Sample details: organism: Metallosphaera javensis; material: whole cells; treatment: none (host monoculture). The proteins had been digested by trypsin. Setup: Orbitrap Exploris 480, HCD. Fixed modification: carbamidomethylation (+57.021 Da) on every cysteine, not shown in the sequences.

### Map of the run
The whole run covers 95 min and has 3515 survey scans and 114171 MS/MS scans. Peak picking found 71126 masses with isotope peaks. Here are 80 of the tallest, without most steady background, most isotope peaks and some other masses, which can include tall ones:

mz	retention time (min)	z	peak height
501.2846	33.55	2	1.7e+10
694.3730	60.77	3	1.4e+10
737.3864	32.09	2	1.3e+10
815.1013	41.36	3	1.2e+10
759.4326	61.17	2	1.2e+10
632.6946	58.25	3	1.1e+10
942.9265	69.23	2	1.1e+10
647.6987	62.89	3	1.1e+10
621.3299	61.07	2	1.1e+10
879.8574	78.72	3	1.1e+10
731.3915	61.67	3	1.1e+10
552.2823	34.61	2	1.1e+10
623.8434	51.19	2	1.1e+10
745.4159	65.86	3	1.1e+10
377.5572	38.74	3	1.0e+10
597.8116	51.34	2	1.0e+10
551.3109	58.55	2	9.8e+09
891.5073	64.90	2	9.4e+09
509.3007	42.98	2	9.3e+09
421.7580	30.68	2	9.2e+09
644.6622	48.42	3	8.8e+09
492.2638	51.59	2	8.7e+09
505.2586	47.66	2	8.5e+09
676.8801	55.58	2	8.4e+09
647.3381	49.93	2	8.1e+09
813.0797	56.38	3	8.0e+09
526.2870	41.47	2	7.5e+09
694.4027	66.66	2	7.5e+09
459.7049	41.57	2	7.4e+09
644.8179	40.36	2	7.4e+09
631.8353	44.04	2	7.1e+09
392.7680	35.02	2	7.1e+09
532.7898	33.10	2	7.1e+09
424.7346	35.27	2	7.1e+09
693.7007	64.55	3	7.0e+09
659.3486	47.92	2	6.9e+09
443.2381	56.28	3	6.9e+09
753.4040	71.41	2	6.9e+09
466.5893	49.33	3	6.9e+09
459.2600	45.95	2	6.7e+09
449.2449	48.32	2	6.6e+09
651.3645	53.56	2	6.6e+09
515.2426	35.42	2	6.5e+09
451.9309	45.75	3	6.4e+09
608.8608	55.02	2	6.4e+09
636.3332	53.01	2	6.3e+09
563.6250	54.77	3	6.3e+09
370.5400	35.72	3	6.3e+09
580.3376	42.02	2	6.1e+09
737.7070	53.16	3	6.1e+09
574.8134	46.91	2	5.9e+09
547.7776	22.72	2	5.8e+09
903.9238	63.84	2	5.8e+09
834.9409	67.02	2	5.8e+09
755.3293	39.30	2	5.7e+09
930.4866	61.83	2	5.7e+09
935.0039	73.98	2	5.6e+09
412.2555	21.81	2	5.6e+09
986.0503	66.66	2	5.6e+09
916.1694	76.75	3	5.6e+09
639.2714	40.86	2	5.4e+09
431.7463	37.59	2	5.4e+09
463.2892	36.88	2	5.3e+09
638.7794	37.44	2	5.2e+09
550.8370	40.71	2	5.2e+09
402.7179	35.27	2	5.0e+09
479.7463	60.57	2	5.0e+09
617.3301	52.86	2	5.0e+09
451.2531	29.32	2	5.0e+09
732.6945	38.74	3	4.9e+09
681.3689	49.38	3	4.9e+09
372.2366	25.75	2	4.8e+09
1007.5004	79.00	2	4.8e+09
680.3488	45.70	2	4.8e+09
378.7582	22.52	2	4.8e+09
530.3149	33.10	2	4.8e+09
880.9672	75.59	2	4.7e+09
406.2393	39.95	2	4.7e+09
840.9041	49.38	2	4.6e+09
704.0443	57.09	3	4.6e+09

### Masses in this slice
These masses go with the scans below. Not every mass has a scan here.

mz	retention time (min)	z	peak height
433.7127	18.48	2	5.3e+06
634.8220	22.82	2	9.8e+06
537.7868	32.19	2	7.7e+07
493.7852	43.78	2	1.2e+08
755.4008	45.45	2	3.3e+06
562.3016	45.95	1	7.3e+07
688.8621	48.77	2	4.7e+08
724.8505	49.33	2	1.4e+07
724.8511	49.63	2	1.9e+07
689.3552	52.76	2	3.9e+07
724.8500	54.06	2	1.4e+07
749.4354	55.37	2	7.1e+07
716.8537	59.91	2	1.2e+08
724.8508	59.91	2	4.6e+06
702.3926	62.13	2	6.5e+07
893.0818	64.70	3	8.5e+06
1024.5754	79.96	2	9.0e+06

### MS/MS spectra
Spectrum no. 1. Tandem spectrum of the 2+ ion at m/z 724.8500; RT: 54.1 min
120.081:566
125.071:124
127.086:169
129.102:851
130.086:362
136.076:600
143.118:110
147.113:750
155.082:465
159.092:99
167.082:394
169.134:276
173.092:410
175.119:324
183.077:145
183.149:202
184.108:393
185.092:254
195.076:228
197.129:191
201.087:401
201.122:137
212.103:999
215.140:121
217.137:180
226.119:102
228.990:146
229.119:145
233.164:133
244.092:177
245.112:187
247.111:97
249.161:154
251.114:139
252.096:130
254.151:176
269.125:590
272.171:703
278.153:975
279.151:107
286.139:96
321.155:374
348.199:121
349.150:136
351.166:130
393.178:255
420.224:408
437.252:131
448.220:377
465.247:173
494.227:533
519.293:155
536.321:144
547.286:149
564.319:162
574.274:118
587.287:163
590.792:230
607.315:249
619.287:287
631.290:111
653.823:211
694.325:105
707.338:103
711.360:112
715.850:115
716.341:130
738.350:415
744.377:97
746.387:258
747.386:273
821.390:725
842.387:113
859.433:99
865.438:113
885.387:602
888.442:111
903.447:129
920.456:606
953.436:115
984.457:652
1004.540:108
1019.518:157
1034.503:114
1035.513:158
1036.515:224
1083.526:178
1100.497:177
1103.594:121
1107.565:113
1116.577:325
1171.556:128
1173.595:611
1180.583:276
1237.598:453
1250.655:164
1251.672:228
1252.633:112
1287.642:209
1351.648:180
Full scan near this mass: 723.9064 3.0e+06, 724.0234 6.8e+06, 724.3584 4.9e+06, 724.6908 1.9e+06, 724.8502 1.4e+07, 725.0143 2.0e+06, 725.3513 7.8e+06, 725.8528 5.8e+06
Fragment annotation:
147.113	y1 +K
278.153	y2 +M
393.178	y3 +D
494.227	y4 +T
607.315	y5 +I
738.350	y6 +M
885.387	y7 +M[Oxidation]
984.457	y8 +V
1083.526	y9 +V
1180.583	y10 +P
590.792	y10^2+
1237.598	y11 +G
1351.648	y12 +N
212.103	b2 +PN
269.125	b3 +G
465.247	b5 +PV
564.319	b6 +V
711.360	b7 +M[Oxidation]
842.387	b8 +M
1171.556	b11 +ITD
129.102	y1-H2O
130.086	y1-NH3
821.390	y7-CH4SO
920.456	y8-CH4SO
1116.577	y10-CH4SO
1173.595	y11-CH4SO
1287.642	y12-CH4SO
195.076	b2-NH3
251.114	b3-H2O
252.096	b3-NH3
349.150	b4-NH3
448.220	b5-NH3
547.286	b6-NH3
694.325	b7-NH3
184.108	a2
437.252	a5
536.321	a6
715.850	p-H2O^2+
716.341	p-NH3^2+
254.151	internal-GPV
574.274	internal-PVVM[Oxidation]M
Hits:
1) PNGPVVM[Oxidation]MITDMK 98%

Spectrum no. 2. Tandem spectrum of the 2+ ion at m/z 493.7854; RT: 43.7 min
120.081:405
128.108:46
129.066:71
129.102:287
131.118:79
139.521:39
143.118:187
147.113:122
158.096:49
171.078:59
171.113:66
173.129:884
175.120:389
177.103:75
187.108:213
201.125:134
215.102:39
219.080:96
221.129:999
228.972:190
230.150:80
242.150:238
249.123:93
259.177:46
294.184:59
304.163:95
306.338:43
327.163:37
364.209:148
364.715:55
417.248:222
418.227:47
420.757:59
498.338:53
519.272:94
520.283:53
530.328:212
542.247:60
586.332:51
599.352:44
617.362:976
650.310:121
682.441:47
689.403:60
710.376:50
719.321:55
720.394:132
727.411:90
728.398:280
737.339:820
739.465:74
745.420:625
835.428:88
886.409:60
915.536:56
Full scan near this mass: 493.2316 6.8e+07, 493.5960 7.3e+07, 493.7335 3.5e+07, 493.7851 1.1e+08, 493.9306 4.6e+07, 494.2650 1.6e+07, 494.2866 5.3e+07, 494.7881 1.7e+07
Fragment annotation:
175.120	y1 +R
304.163	y2 +E
417.248	y3 +L
530.328	y4 +I
617.362	y5 +S
745.420	y6 +Q
915.536	y8 +GL
129.066	b2 +AG
242.150	b3 +L
599.352	y5-H2O
727.411	y6-H2O
728.398	y6-NH3
364.209	y6-H2O^2+
420.757	y7-H2O^2+
Hits:
1) AGLQSILER 99%

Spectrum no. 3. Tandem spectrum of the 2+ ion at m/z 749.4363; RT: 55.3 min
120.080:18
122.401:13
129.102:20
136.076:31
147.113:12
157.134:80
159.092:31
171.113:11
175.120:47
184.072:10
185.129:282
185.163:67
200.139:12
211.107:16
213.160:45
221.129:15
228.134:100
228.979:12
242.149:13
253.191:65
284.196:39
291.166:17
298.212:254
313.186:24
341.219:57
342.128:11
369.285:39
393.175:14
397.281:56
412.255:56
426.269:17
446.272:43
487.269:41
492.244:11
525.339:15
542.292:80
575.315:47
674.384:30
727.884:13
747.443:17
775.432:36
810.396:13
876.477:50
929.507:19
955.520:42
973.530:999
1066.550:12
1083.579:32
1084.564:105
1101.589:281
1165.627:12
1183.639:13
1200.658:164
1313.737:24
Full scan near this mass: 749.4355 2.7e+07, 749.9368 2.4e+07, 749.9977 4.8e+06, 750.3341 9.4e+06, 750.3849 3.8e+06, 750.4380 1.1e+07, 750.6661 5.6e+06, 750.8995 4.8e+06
Fragment annotation:
175.120	y1 +R
446.272	y4 +SAL
575.315	y5 +E
674.384	y6 +V
775.432	y7 +T
876.477	y8 +T
973.530	y9 +P
487.269	y9^2+
1101.589	y10 +Q
1200.658	y11 +V
1313.737	y12 +I
185.129	b2 +IA
298.212	b3 +I
397.281	b4 +V
525.339	b5 +Q
955.520	y9-H2O
1083.579	y10-H2O
1084.564	y10-NH3
542.292	y10-H2O^2+
1183.639	y11-NH3
157.134	a2
369.285	a4
185.163	internal-IV-CO
200.139	internal-VQ-CO
213.160	internal-IV
228.134	internal-VQ
284.196	internal-AIV
341.219	internal-IVQ
412.255	internal-AIVQ
Hits:
1) IAIVQPTTVESALR 99%

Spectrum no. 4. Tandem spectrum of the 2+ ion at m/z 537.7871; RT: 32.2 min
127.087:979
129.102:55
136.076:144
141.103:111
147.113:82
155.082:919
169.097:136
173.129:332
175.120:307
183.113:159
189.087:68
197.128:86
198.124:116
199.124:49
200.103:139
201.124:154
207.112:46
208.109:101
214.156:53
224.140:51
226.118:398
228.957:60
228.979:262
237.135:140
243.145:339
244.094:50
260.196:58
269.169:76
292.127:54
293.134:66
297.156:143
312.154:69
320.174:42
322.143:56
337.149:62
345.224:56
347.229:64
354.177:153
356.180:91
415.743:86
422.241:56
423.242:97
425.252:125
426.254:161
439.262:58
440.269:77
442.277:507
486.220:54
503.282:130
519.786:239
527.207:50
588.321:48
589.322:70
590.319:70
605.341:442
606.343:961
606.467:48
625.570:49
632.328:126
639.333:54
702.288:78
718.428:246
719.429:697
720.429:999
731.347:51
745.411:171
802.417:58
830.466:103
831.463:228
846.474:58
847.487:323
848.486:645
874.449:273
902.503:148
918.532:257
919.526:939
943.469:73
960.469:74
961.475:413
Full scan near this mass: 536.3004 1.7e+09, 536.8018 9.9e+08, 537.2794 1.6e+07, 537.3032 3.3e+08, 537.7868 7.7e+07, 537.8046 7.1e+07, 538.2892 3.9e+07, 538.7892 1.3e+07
Fragment annotation:
147.113	y1 +K
260.196	y2 +I
503.282	y4 +NE
632.328	y5 +E
745.411	y6 +I
874.449	y7 +E
961.475	y8 +S
201.124	b2 +LS
129.102	y1-H2O
943.469	y8-H2O
183.113	b2-H2O
312.154	b3-H2O
173.129	a2
Hits:
1) LSEIENEIK 90%
Probable co-eluting peptide: GPAQIYPAVR, 2+, precursor 536.30. Ions: b2 155.082, y1 175.120, b3 226.118, y3 345.224, b4 354.177, y4 442.277, y5 605.341, y6 718.428

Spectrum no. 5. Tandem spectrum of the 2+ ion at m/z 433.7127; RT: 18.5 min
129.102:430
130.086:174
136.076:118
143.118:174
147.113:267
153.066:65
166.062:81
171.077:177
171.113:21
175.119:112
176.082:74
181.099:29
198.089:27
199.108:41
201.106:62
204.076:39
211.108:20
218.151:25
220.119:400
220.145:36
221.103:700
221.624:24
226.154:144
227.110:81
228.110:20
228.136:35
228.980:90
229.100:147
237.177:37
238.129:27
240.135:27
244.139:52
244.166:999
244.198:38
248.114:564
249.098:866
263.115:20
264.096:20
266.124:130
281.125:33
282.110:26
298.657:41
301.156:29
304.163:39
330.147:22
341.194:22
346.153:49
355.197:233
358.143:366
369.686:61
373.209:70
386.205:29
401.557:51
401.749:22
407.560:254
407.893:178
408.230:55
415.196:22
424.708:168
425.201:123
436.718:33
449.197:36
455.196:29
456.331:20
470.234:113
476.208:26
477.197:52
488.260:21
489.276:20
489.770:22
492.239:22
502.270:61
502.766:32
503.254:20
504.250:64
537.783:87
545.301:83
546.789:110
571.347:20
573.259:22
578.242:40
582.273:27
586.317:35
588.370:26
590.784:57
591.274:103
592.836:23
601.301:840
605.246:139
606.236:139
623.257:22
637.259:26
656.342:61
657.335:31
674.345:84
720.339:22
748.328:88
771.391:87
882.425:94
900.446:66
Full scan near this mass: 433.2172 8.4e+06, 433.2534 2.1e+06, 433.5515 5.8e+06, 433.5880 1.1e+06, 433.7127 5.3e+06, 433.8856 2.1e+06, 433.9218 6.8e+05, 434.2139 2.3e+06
Fragment annotation:
147.113	y1 +K
244.166	y2 +P
373.209	y3 +E
504.250	y4 +M
601.301	y5 +P
301.156	y5^2+
369.686	y6^2+ +H
266.124	b2 +QH
623.257	b5 +PME
129.102	y1-H2O
130.086	y1-NH3
226.154	y2-H2O
355.197	y3-H2O
248.114	b2-H2O
249.098	b2-NH3
346.153	b3-NH3
476.208	b4-H2O
477.197	b4-NH3
605.246	b5-H2O
606.236	b5-NH3
238.129	a2
424.708	p-H2O^2+
425.201	p-NH3^2+
201.106	internal-PM-CO
229.100	internal-PM
358.143	internal-PME
455.196	internal-PMEP
Hits:
1) QHPMEPK 99%

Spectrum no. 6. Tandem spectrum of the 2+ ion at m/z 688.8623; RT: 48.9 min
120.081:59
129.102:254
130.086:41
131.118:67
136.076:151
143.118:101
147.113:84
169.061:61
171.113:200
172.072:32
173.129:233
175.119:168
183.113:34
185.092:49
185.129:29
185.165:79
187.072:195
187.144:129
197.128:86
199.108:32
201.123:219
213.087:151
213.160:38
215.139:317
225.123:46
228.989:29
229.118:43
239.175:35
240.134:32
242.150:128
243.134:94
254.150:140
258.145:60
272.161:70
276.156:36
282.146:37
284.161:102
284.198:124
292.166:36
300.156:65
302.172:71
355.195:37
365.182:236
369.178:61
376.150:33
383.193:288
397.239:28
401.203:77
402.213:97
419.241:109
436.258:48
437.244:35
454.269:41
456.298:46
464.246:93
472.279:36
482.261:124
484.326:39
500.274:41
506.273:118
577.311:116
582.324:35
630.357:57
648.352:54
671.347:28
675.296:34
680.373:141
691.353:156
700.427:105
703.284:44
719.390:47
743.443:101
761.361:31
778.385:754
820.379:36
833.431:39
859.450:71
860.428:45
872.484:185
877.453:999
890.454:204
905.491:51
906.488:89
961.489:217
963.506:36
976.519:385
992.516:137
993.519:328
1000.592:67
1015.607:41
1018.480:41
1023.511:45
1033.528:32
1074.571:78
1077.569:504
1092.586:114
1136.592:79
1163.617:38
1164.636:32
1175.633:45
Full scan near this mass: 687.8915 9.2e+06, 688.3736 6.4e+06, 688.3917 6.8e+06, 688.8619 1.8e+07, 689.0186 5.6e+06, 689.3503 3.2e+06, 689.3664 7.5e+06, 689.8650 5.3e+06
Fragment annotation:
175.119	y1 +R
419.241	y3 +PF
506.273	y4 +S
577.311	y5 +A
691.353	y6 +N
778.385	y7 +S
877.453	y8 +V
976.519	y9 +V
1077.569	y10 +T
187.072	b2 +EG
300.156	b3 +I
401.203	b4 +T
500.274	b5 +V
402.213	y3-NH3
761.361	y7-NH3
859.450	y8-H2O
860.428	y8-NH3
169.061	b2-H2O
282.146	b3-H2O
383.193	b4-H2O
482.261	b5-H2O
272.161	a3
472.279	a5
173.129	internal-TV-CO
183.113	internal-TV-H2O
185.092	internal-SP
187.144	internal-IT-CO
197.128	internal-IT-H2O
201.123	internal-TV
215.139	internal-IT
120.081	F immonium
Hits:
1) EGITVVSNASPFR 99%
Probable co-eluting peptide: VALVSGNSYPVLR, 2+, precursor 687.89. Ions: b2 171.113, b3 284.198, y4 484.326, y8 905.491, y9 992.516

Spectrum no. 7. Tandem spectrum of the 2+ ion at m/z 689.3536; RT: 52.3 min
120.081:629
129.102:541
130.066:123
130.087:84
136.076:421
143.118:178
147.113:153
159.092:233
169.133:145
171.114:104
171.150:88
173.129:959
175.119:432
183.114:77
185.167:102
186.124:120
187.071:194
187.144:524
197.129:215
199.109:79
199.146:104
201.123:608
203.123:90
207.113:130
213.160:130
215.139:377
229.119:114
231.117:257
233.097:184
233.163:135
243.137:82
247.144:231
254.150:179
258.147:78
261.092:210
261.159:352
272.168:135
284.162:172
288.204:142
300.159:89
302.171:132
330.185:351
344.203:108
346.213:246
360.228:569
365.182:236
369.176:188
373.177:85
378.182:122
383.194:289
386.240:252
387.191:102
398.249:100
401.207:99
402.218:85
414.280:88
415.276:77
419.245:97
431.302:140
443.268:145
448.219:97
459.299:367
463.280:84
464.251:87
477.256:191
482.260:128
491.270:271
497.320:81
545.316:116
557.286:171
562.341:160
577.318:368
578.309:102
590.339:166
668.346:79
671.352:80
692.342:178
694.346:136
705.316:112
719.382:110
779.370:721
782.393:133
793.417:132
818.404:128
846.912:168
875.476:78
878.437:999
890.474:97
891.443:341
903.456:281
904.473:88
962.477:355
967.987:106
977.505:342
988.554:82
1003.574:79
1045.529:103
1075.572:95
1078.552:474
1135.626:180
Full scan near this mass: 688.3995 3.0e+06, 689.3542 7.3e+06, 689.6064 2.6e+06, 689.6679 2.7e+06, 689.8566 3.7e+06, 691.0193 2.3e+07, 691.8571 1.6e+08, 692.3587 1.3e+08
Against scan 6, this peptide measures about 0.98 Da heavier. Shared peaks include scan 6's b2, b3, b4, y1, y3 and y5. Shifted by that mass: scan 6's y6 to 692.342, y7 to 779.370, y8 to 878.437, y9 to 977.505, y10 to 1078.552.
Fragment annotation:
175.119	y1 +R
419.245	y3 +PF
577.318	y5 +AS
692.342	y6 +N[Deamidated]
779.370	y7 +S
878.437	y8 +V
977.505	y9 +V
1078.552	y10 +T
187.071	b2 +EG
300.159	b3 +I
401.207	b4 +T
402.218	y3-NH3
383.194	b4-H2O
482.260	b5-H2O
120.081	F immonium
Hits:
1) EGITVVSN[Deamidated]ASPFR 99%

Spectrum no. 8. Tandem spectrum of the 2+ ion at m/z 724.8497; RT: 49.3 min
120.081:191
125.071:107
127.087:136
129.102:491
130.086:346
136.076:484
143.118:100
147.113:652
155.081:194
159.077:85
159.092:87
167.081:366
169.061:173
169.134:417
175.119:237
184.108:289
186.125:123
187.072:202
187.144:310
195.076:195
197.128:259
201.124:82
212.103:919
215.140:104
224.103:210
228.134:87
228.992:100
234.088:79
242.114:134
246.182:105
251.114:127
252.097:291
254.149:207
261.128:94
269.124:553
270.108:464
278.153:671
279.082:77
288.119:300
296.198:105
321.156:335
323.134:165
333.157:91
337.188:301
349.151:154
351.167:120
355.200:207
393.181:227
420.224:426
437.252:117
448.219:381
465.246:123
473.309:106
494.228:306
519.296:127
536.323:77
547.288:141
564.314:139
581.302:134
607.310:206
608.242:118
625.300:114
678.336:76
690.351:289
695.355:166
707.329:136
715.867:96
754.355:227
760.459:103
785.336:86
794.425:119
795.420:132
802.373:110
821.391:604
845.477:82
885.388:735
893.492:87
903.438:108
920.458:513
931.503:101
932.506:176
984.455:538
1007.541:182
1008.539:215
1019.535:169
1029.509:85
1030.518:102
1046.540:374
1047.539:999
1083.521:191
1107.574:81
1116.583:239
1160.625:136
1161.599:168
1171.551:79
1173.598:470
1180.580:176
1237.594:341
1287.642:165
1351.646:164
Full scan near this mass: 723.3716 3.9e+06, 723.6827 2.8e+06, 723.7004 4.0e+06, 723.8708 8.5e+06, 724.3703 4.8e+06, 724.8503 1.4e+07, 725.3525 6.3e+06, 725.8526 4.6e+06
Same precursor as scan 1, but 5 min earlier. A modification may sit on another residue here, which would move the fragments between the two sites. Recurring here: scan 1's y4, y5, y7, y8, y9, y10, y11 and y12.
Fragment annotation:
147.113	y1 +K
278.153	y2 +M
393.181	y3 +D
494.228	y4 +T
607.310	y5 +I
754.355	y6 +M[Oxidation]
885.388	y7 +M
984.455	y8 +V
1083.521	y9 +V
1180.580	y10 +P
1237.594	y11 +G
1351.646	y12 +N
212.103	b2 +PN
269.124	b3 +G
465.246	b5 +PV
564.314	b6 +V
695.355	b7 +M
1171.551	b11
129.102	y1-H2O
130.086	y1-NH3
261.128	y2-NH3
690.351	y6-CH4SO
821.391	y7-CH4SO
920.458	y8-CH4SO
1116.583	y10-CH4SO
1173.598	y11-CH4SO
1287.642	y12-CH4SO
195.076	b2-NH3
251.114	b3-H2O
252.097	b3-NH3
349.151	b4-NH3
448.219	b5-NH3
547.288	b6-NH3
184.108	a2
437.252	a5
536.323	a6
254.149	internal-GPV
296.198	internal-PVV
Hits:
1) PNGPVVMM[Oxidation]ITDMK 99%

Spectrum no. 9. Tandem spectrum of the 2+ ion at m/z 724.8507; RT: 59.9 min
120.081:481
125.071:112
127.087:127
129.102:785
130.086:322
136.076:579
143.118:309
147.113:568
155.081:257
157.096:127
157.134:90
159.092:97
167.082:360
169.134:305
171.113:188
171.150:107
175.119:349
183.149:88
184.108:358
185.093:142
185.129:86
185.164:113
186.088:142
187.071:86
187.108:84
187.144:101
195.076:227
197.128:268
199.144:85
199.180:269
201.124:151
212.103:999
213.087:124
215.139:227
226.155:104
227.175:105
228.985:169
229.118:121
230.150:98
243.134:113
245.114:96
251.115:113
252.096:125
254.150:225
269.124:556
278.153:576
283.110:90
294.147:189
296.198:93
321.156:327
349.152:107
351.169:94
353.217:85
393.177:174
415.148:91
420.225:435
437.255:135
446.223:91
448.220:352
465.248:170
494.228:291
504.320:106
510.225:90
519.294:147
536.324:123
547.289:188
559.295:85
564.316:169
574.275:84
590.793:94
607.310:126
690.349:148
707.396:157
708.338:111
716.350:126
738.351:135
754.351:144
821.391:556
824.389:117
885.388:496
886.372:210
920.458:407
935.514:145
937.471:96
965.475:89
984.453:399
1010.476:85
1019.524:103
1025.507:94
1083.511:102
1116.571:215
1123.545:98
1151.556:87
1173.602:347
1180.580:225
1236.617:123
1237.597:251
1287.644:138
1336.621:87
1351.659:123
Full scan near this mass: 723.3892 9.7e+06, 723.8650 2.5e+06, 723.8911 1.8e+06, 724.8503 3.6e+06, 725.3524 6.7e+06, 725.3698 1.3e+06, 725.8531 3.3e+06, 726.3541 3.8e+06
Same precursor as scan 1, but 6 min later. A modification may sit on another residue here, which would move the fragments between the two sites. Shared peaks include scan 1's y3, y4, y5, y7, y8, y10, y10^2+ and y11.
Fragment annotation:
147.113	y1 +K
278.153	y2 +M
393.177	y3 +D
494.228	y4 +T
607.310	y5 +I
754.351	y6 +M[Oxidation]
885.388	y7 +M
984.453	y8 +V
1180.580	y10 +PV
590.793	y10^2+
1237.597	y11 +G
212.103	b2 +PN
269.124	b3 +G
465.248	b5 +PV
564.316	b6 +V
129.102	y1-H2O
130.086	y1-NH3
690.349	y6-CH4SO
821.391	y7-CH4SO
920.458	y8-CH4SO
1019.524	y9-CH4SO
1173.602	y11-CH4SO
1287.644	y12-CH4SO
195.076	b2-NH3
251.115	b3-H2O
252.096	b3-NH3
349.152	b4-NH3
448.220	b5-NH3
547.289	b6-NH3
824.389	b8-H2O
937.471	b9-H2O
184.108	a2
254.150	internal-GPV
296.198	internal-PVV
353.217	internal-GPVV
574.275	internal-PVVMM[Oxidation]
Hits:
1) PNGPVVMM[Oxidation]ITDMK 65%
2) PNGPVVM[Oxidation]MITDMK 35%

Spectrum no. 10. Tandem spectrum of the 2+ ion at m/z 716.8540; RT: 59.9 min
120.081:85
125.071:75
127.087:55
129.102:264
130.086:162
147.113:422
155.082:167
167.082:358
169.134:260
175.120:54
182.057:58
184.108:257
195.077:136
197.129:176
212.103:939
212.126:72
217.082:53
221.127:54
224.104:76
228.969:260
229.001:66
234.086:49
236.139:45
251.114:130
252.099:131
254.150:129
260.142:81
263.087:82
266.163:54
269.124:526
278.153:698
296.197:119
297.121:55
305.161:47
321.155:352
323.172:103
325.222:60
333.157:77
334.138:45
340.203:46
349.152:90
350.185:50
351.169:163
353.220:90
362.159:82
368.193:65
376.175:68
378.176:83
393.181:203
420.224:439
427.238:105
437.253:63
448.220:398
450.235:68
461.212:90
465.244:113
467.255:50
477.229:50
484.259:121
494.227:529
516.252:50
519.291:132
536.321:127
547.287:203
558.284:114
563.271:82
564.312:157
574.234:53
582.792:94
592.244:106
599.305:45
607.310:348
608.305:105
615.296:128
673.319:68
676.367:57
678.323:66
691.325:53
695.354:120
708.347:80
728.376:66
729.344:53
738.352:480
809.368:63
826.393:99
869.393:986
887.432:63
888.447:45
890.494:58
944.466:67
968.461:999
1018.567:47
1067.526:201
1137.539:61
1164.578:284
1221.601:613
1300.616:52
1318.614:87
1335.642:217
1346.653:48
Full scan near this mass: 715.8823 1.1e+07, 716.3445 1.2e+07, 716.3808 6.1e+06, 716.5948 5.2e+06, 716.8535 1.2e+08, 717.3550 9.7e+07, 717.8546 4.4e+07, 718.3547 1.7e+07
Relative to scan 8, this peptide measures about 15.99 Da lighter. Recurring here: that scan's b5, b6, b7, y1, y2, y3, y4 and y5. Shifted by that mass: that scan's y6 to 738.352, y7 to 869.393, y8 to 968.461, y9 to 1067.526, y10 to 1164.578.
Fragment annotation:
147.113	y1 +K
278.153	y2 +M
393.181	y3 +D
494.227	y4 +T
607.310	y5 +I
738.352	y6 +M
869.393	y7 +M
968.461	y8 +V
1067.526	y9 +V
1164.578	y10 +P
582.792	y10^2+
1221.601	y11 +G
1335.642	y12 +N
212.103	b2 +PN
269.124	b3 +G
465.244	b5 +PV
564.312	b6 +V
695.354	b7 +M
826.393	b8 +M
129.102	y1-H2O
130.086	y1-NH3
260.142	y2-H2O
1318.614	y12-NH3
195.077	b2-NH3
251.114	b3-H2O
252.099	b3-NH3
349.152	b4-NH3
448.220	b5-NH3
547.287	b6-NH3
678.323	b7-NH3
809.368	b8-NH3
1137.539	b11-H2O
184.108	a2
437.253	a5
536.321	a6
708.347	p-NH3^2+
127.087	internal-GP-CO
155.082	internal-GP
169.134	internal-PV-CO
197.129	internal-PV
217.082	internal-TD
254.150	internal-GPV
263.087	internal-MM
296.197	internal-PVV
353.220	internal-GPVV
362.159	internal-VMM
368.193	internal-NGPV
376.175	internal-MMI
427.238	internal-PVVM
Hits:
1) PNGPVVMMITDMK 99%

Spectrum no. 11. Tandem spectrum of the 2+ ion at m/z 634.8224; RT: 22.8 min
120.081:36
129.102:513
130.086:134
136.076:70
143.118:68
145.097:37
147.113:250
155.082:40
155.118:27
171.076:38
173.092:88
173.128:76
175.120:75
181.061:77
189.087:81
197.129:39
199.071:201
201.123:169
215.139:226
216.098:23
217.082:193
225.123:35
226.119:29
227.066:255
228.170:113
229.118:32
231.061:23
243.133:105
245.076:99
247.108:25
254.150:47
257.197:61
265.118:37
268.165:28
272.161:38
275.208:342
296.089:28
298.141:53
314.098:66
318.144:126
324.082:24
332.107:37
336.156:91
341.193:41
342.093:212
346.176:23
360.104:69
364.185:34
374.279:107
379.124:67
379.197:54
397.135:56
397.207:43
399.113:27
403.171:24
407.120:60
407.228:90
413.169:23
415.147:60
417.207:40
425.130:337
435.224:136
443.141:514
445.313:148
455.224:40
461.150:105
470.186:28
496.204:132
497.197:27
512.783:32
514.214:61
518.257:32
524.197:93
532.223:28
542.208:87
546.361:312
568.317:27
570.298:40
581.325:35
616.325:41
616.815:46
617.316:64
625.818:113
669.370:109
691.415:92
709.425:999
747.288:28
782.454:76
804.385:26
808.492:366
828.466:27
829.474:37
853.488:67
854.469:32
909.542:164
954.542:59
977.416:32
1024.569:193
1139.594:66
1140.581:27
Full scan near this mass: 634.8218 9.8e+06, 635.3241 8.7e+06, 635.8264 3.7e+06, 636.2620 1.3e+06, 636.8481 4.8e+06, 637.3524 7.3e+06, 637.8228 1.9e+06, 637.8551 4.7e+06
Fragment annotation:
147.113	y1 +K
275.208	y2 +K
374.279	y3 +V
445.313	y4 +A
546.361	y5 +T
709.425	y6 +Y
808.492	y7 +V
909.542	y8 +T
1024.569	y9 +D
512.783	y9^2+
1139.594	y10 +D
570.298	y10^2+
245.076	b2 +ED
360.104	b3 +D
461.150	b4 +T
129.102	y1-H2O
130.086	y1-NH3
257.197	y2-H2O
691.415	y6-H2O
227.066	b2-H2O
342.093	b3-H2O
443.141	b4-H2O
542.208	b5-H2O
217.082	a2
332.107	a3
625.818	p-H2O^2+
145.097	internal-TA-CO
155.082	internal-TA-H2O
173.092	internal-TA
173.128	internal-TV-CO
201.123	internal-TV
228.170	internal-VK
231.061	internal-DD
247.108	internal-YT-H2O
254.150	internal-TAV-H2O
265.118	internal-YT
272.161	internal-TAV
318.144	internal-YTA-H2O
336.156	internal-YTA
346.176	internal-TVY-H2O
364.185	internal-TVY
435.224	internal-VYTA
136.076	Y immonium
Hits:
1) EDDTVYTAVKK 99%

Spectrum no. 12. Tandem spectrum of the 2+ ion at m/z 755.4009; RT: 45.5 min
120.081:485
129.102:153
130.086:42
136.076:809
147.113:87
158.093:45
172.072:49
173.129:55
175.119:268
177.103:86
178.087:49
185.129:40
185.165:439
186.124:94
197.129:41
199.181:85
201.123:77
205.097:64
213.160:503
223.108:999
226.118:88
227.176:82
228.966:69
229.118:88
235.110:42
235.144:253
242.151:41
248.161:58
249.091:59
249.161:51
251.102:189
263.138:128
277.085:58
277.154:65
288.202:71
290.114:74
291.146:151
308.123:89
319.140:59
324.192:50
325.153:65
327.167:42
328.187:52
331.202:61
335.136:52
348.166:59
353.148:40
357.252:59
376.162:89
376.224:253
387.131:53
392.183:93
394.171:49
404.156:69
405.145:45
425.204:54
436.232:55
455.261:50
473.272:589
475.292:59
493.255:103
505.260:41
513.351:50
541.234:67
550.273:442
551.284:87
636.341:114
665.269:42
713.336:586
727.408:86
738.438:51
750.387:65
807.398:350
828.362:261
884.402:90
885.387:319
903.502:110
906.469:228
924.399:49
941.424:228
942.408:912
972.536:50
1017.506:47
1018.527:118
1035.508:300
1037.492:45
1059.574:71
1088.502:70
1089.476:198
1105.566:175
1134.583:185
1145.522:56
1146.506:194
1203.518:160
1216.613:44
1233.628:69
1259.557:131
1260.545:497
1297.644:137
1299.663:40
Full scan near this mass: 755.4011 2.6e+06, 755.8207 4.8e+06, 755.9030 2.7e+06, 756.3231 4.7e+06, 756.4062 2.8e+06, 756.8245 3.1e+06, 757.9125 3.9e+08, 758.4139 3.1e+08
Fragment annotation:
147.113	y1 +K
248.161	y2 +T
473.272	y4 +PQ
636.341	y5 +Y
750.387	y6 +N
807.398	y7 +G
906.469	y8 +V
1035.508	y9 +E
1297.644	y11 +YV
213.160	b2 +VL
376.224	b3 +Y
475.292	b4 +V
1134.583	b10
129.102	y1-H2O
130.086	y1-NH3
455.261	y4-H2O
1017.506	y9-H2O
185.165	a2
327.167	internal-PQT
328.187	internal-VEV
335.136	internal-GNY
392.183	internal-YVE
136.076	Y immonium
Hits:
1) VLYVEVGNYPQTK 99%

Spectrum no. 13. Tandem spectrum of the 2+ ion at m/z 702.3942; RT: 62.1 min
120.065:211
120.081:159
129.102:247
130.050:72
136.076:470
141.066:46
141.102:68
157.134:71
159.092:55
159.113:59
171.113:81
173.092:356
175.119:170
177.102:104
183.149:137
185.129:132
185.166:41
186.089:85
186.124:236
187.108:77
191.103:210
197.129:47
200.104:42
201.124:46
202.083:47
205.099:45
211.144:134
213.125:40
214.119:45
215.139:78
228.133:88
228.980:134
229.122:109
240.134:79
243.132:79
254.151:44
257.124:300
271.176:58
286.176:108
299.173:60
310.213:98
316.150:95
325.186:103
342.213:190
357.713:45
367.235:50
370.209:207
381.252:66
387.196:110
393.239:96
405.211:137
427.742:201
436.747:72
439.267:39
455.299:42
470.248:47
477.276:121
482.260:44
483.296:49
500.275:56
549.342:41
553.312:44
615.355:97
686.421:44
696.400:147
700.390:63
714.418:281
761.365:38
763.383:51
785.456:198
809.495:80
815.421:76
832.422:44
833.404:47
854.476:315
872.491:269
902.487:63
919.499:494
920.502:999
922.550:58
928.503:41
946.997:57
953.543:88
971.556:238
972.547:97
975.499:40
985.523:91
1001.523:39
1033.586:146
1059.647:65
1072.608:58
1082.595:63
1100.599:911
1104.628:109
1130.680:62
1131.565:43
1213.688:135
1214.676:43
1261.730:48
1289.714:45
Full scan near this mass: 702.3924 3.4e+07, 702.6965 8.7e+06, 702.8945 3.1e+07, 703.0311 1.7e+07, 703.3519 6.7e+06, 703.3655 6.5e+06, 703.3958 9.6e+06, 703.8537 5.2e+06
Fragment annotation:
120.065	y1 +T
191.103	y2 +A
405.211	b3 +KFE
615.355	b5 +PL
714.418	b6 +V
357.713	b6^2+
785.456	b7 +A
872.491	b8 +S
436.747	b8^2+
971.556	b9 +V
1100.599	b10 +E
1213.688	b11 +L
173.092	y2-H2O
286.176	y3-H2O
854.476	b8-H2O
427.742	b8-H2O^2+
953.543	b9-H2O
477.276	b9-H2O^2+
1082.595	b10-H2O
686.421	a6
1072.608	a10
310.213	internal-PLV
316.150	internal-SVE
381.252	internal-PLVA
120.081	F immonium
Hits:
1) KFEPLVASVELAT 99%

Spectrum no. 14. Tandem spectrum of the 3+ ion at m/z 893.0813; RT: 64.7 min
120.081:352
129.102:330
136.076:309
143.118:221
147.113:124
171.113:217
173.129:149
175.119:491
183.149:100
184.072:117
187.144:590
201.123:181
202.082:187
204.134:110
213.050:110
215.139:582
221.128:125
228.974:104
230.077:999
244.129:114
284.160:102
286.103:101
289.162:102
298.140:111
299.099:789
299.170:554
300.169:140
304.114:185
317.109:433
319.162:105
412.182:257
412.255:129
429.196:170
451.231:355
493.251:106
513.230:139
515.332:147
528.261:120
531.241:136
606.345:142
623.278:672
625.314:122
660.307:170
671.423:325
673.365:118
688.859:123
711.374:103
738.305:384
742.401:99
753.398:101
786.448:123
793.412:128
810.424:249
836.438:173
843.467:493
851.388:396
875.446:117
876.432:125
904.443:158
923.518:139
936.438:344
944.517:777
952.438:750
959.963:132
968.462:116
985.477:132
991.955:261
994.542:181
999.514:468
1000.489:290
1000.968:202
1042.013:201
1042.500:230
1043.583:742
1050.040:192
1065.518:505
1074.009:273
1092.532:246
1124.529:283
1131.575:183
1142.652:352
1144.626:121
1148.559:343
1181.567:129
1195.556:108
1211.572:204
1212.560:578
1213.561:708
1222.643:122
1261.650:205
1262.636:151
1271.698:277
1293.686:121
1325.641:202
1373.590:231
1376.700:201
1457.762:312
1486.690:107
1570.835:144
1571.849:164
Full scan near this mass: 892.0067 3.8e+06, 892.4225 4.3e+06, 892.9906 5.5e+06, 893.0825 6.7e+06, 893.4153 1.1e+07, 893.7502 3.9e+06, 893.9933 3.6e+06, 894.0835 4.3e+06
Fragment annotation: no ion series assigned
Hits: unidentified
Part of the spectrum fits: TILGEEVVTGDGVLLNR, 2+, precursor 892.99. Ions: y1 175.119, b2 215.139, y2 289.162, y4 515.332, y6 671.423, b7 742.401, y7 786.448, y8 843.467, y9 944.517, y10 1043.583, y11 1142.652, y12 1271.698, y14 1457.762, y15 1570.835

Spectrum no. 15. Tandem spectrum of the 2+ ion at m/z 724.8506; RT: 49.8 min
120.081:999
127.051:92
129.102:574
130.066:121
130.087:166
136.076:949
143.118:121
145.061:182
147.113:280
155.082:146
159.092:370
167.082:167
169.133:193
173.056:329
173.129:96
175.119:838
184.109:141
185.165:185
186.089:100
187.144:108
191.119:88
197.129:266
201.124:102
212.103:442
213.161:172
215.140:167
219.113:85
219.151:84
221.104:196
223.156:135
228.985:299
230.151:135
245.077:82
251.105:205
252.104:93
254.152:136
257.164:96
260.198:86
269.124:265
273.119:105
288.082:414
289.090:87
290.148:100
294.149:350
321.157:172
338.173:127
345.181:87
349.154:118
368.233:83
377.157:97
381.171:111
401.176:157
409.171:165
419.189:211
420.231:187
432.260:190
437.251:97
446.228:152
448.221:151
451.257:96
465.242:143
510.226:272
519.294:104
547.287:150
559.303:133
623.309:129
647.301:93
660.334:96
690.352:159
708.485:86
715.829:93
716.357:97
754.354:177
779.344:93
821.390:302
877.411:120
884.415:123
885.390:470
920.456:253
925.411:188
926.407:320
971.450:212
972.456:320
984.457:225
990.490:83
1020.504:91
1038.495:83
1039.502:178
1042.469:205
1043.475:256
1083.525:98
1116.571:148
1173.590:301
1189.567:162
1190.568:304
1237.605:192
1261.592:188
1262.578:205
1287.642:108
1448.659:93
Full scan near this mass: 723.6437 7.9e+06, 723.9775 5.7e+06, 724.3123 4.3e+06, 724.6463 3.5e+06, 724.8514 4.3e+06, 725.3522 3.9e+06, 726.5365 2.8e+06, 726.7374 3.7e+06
The same precursor as scan 1, but 4 min earlier. A modification may sit on another residue here, which would move the fragments between the two sites. Recurring here: that scan's b2, b3, b5, y1, y7, y8, y9 and y11.
Fragment annotation:
147.113	y1 +K
294.149	y2 +M[Oxidation]
409.171	y3 +D
510.226	y4 +T
623.309	y5 +I
754.354	y6 +M
885.390	y7 +M
984.457	y8 +V
1083.525	y9 +V
1237.605	y11 +GP
212.103	b2 +PN
269.124	b3 +G
465.242	b5 +PV
129.102	y1-H2O
130.087	y1-NH3
230.151	y2-CH4SO
446.228	y4-CH4SO
690.352	y6-CH4SO
821.390	y7-CH4SO
920.456	y8-CH4SO
1287.642	y12-CH4SO
349.154	b4-NH3
448.221	b5-NH3
547.287	b6-NH3
184.109	a2
437.251	a5
254.152	internal-GPV
Hits:
1) PNGPVVMMITDM[Oxidation]K 99%

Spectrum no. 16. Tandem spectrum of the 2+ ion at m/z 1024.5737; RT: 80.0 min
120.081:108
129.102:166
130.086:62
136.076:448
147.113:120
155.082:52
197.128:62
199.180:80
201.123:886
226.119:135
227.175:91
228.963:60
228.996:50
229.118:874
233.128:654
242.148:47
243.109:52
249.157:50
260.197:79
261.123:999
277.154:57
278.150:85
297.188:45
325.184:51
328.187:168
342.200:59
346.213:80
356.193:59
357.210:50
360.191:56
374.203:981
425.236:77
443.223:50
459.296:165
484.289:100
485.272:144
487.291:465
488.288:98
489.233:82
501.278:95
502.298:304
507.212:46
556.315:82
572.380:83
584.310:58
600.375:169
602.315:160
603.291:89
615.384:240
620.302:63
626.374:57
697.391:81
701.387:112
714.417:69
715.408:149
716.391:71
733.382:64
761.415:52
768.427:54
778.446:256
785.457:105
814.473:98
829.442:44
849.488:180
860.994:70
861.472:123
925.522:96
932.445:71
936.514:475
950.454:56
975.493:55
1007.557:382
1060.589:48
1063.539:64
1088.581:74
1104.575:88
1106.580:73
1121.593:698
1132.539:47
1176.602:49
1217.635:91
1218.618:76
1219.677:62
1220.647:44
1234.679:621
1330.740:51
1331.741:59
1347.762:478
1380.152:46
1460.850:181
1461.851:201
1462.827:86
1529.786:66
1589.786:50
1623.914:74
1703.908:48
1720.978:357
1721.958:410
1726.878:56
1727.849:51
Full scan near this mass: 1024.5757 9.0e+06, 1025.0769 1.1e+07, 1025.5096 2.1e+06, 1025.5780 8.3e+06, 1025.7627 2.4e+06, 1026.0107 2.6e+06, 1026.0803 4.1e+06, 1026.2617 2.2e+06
Fragment annotation:
147.113	y1 +K
260.197	y2 +L
502.298	y4 +QN
615.384	y5 +I
778.446	y6 +Y
849.488	y7 +A
936.514	y8 +S
1007.557	y9 +A
1121.593	y10 +N
1234.679	y11 +L
1347.762	y12 +L
1460.850	y13 +L
1623.914	y14 +Y
1720.978	y15 +P
860.994	y15^2+
229.118	b2 +DI
328.187	b3 +V
425.236	b4 +P
701.387	b6 +YL
814.473	b7 +L
129.102	y1-H2O
130.086	y1-NH3
357.210	y3-NH3
484.289	y4-H2O
485.272	y4-NH3
761.415	y6-NH3
1104.575	y10-NH3
1330.740	y12-NH3
201.123	a2
197.128	internal-VP
199.180	internal-LL-CO
227.175	internal-LL
233.128	internal-PY-CO
242.148	internal-IQ
243.109	internal-QN
261.123	internal-PY
277.154	internal-YL
356.193	internal-IQN
360.191	internal-VPY
487.291	internal-PYLL
600.375	internal-PYLLL
714.417	internal-PYLLLN
136.076	Y immonium
1331.741	y12-NH3 M+1
1461.851	y13 M+1
Hits:
1) DIVPYLLLNASAYIQNLK 99%

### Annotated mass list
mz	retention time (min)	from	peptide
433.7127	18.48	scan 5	QHPMEPK
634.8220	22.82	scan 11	EDDTVYTAVKK
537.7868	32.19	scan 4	LSEIENEIK
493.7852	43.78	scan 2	AGLQSILER
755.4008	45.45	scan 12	VLYVEVGNYPQTK
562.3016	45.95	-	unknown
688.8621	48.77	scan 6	EGITVVSNASPFR
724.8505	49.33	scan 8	PNGPVVMM[Oxidation]ITDMK
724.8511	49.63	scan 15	PNGPVVMMITDM[Oxidation]K
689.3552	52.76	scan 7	EGITVVSN[Deamidated]ASPFR
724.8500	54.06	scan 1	PNGPVVM[Oxidation]MITDMK
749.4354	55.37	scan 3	IAIVQPTTVESALR
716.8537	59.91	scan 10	PNGPVVMMITDMK
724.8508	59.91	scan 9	PNGPVVMM[Oxidation]ITDMK (site uncertain)
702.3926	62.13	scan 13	KFEPLVASVELAT
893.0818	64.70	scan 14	unknown
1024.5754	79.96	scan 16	DIVPYLLLNASAYIQNLK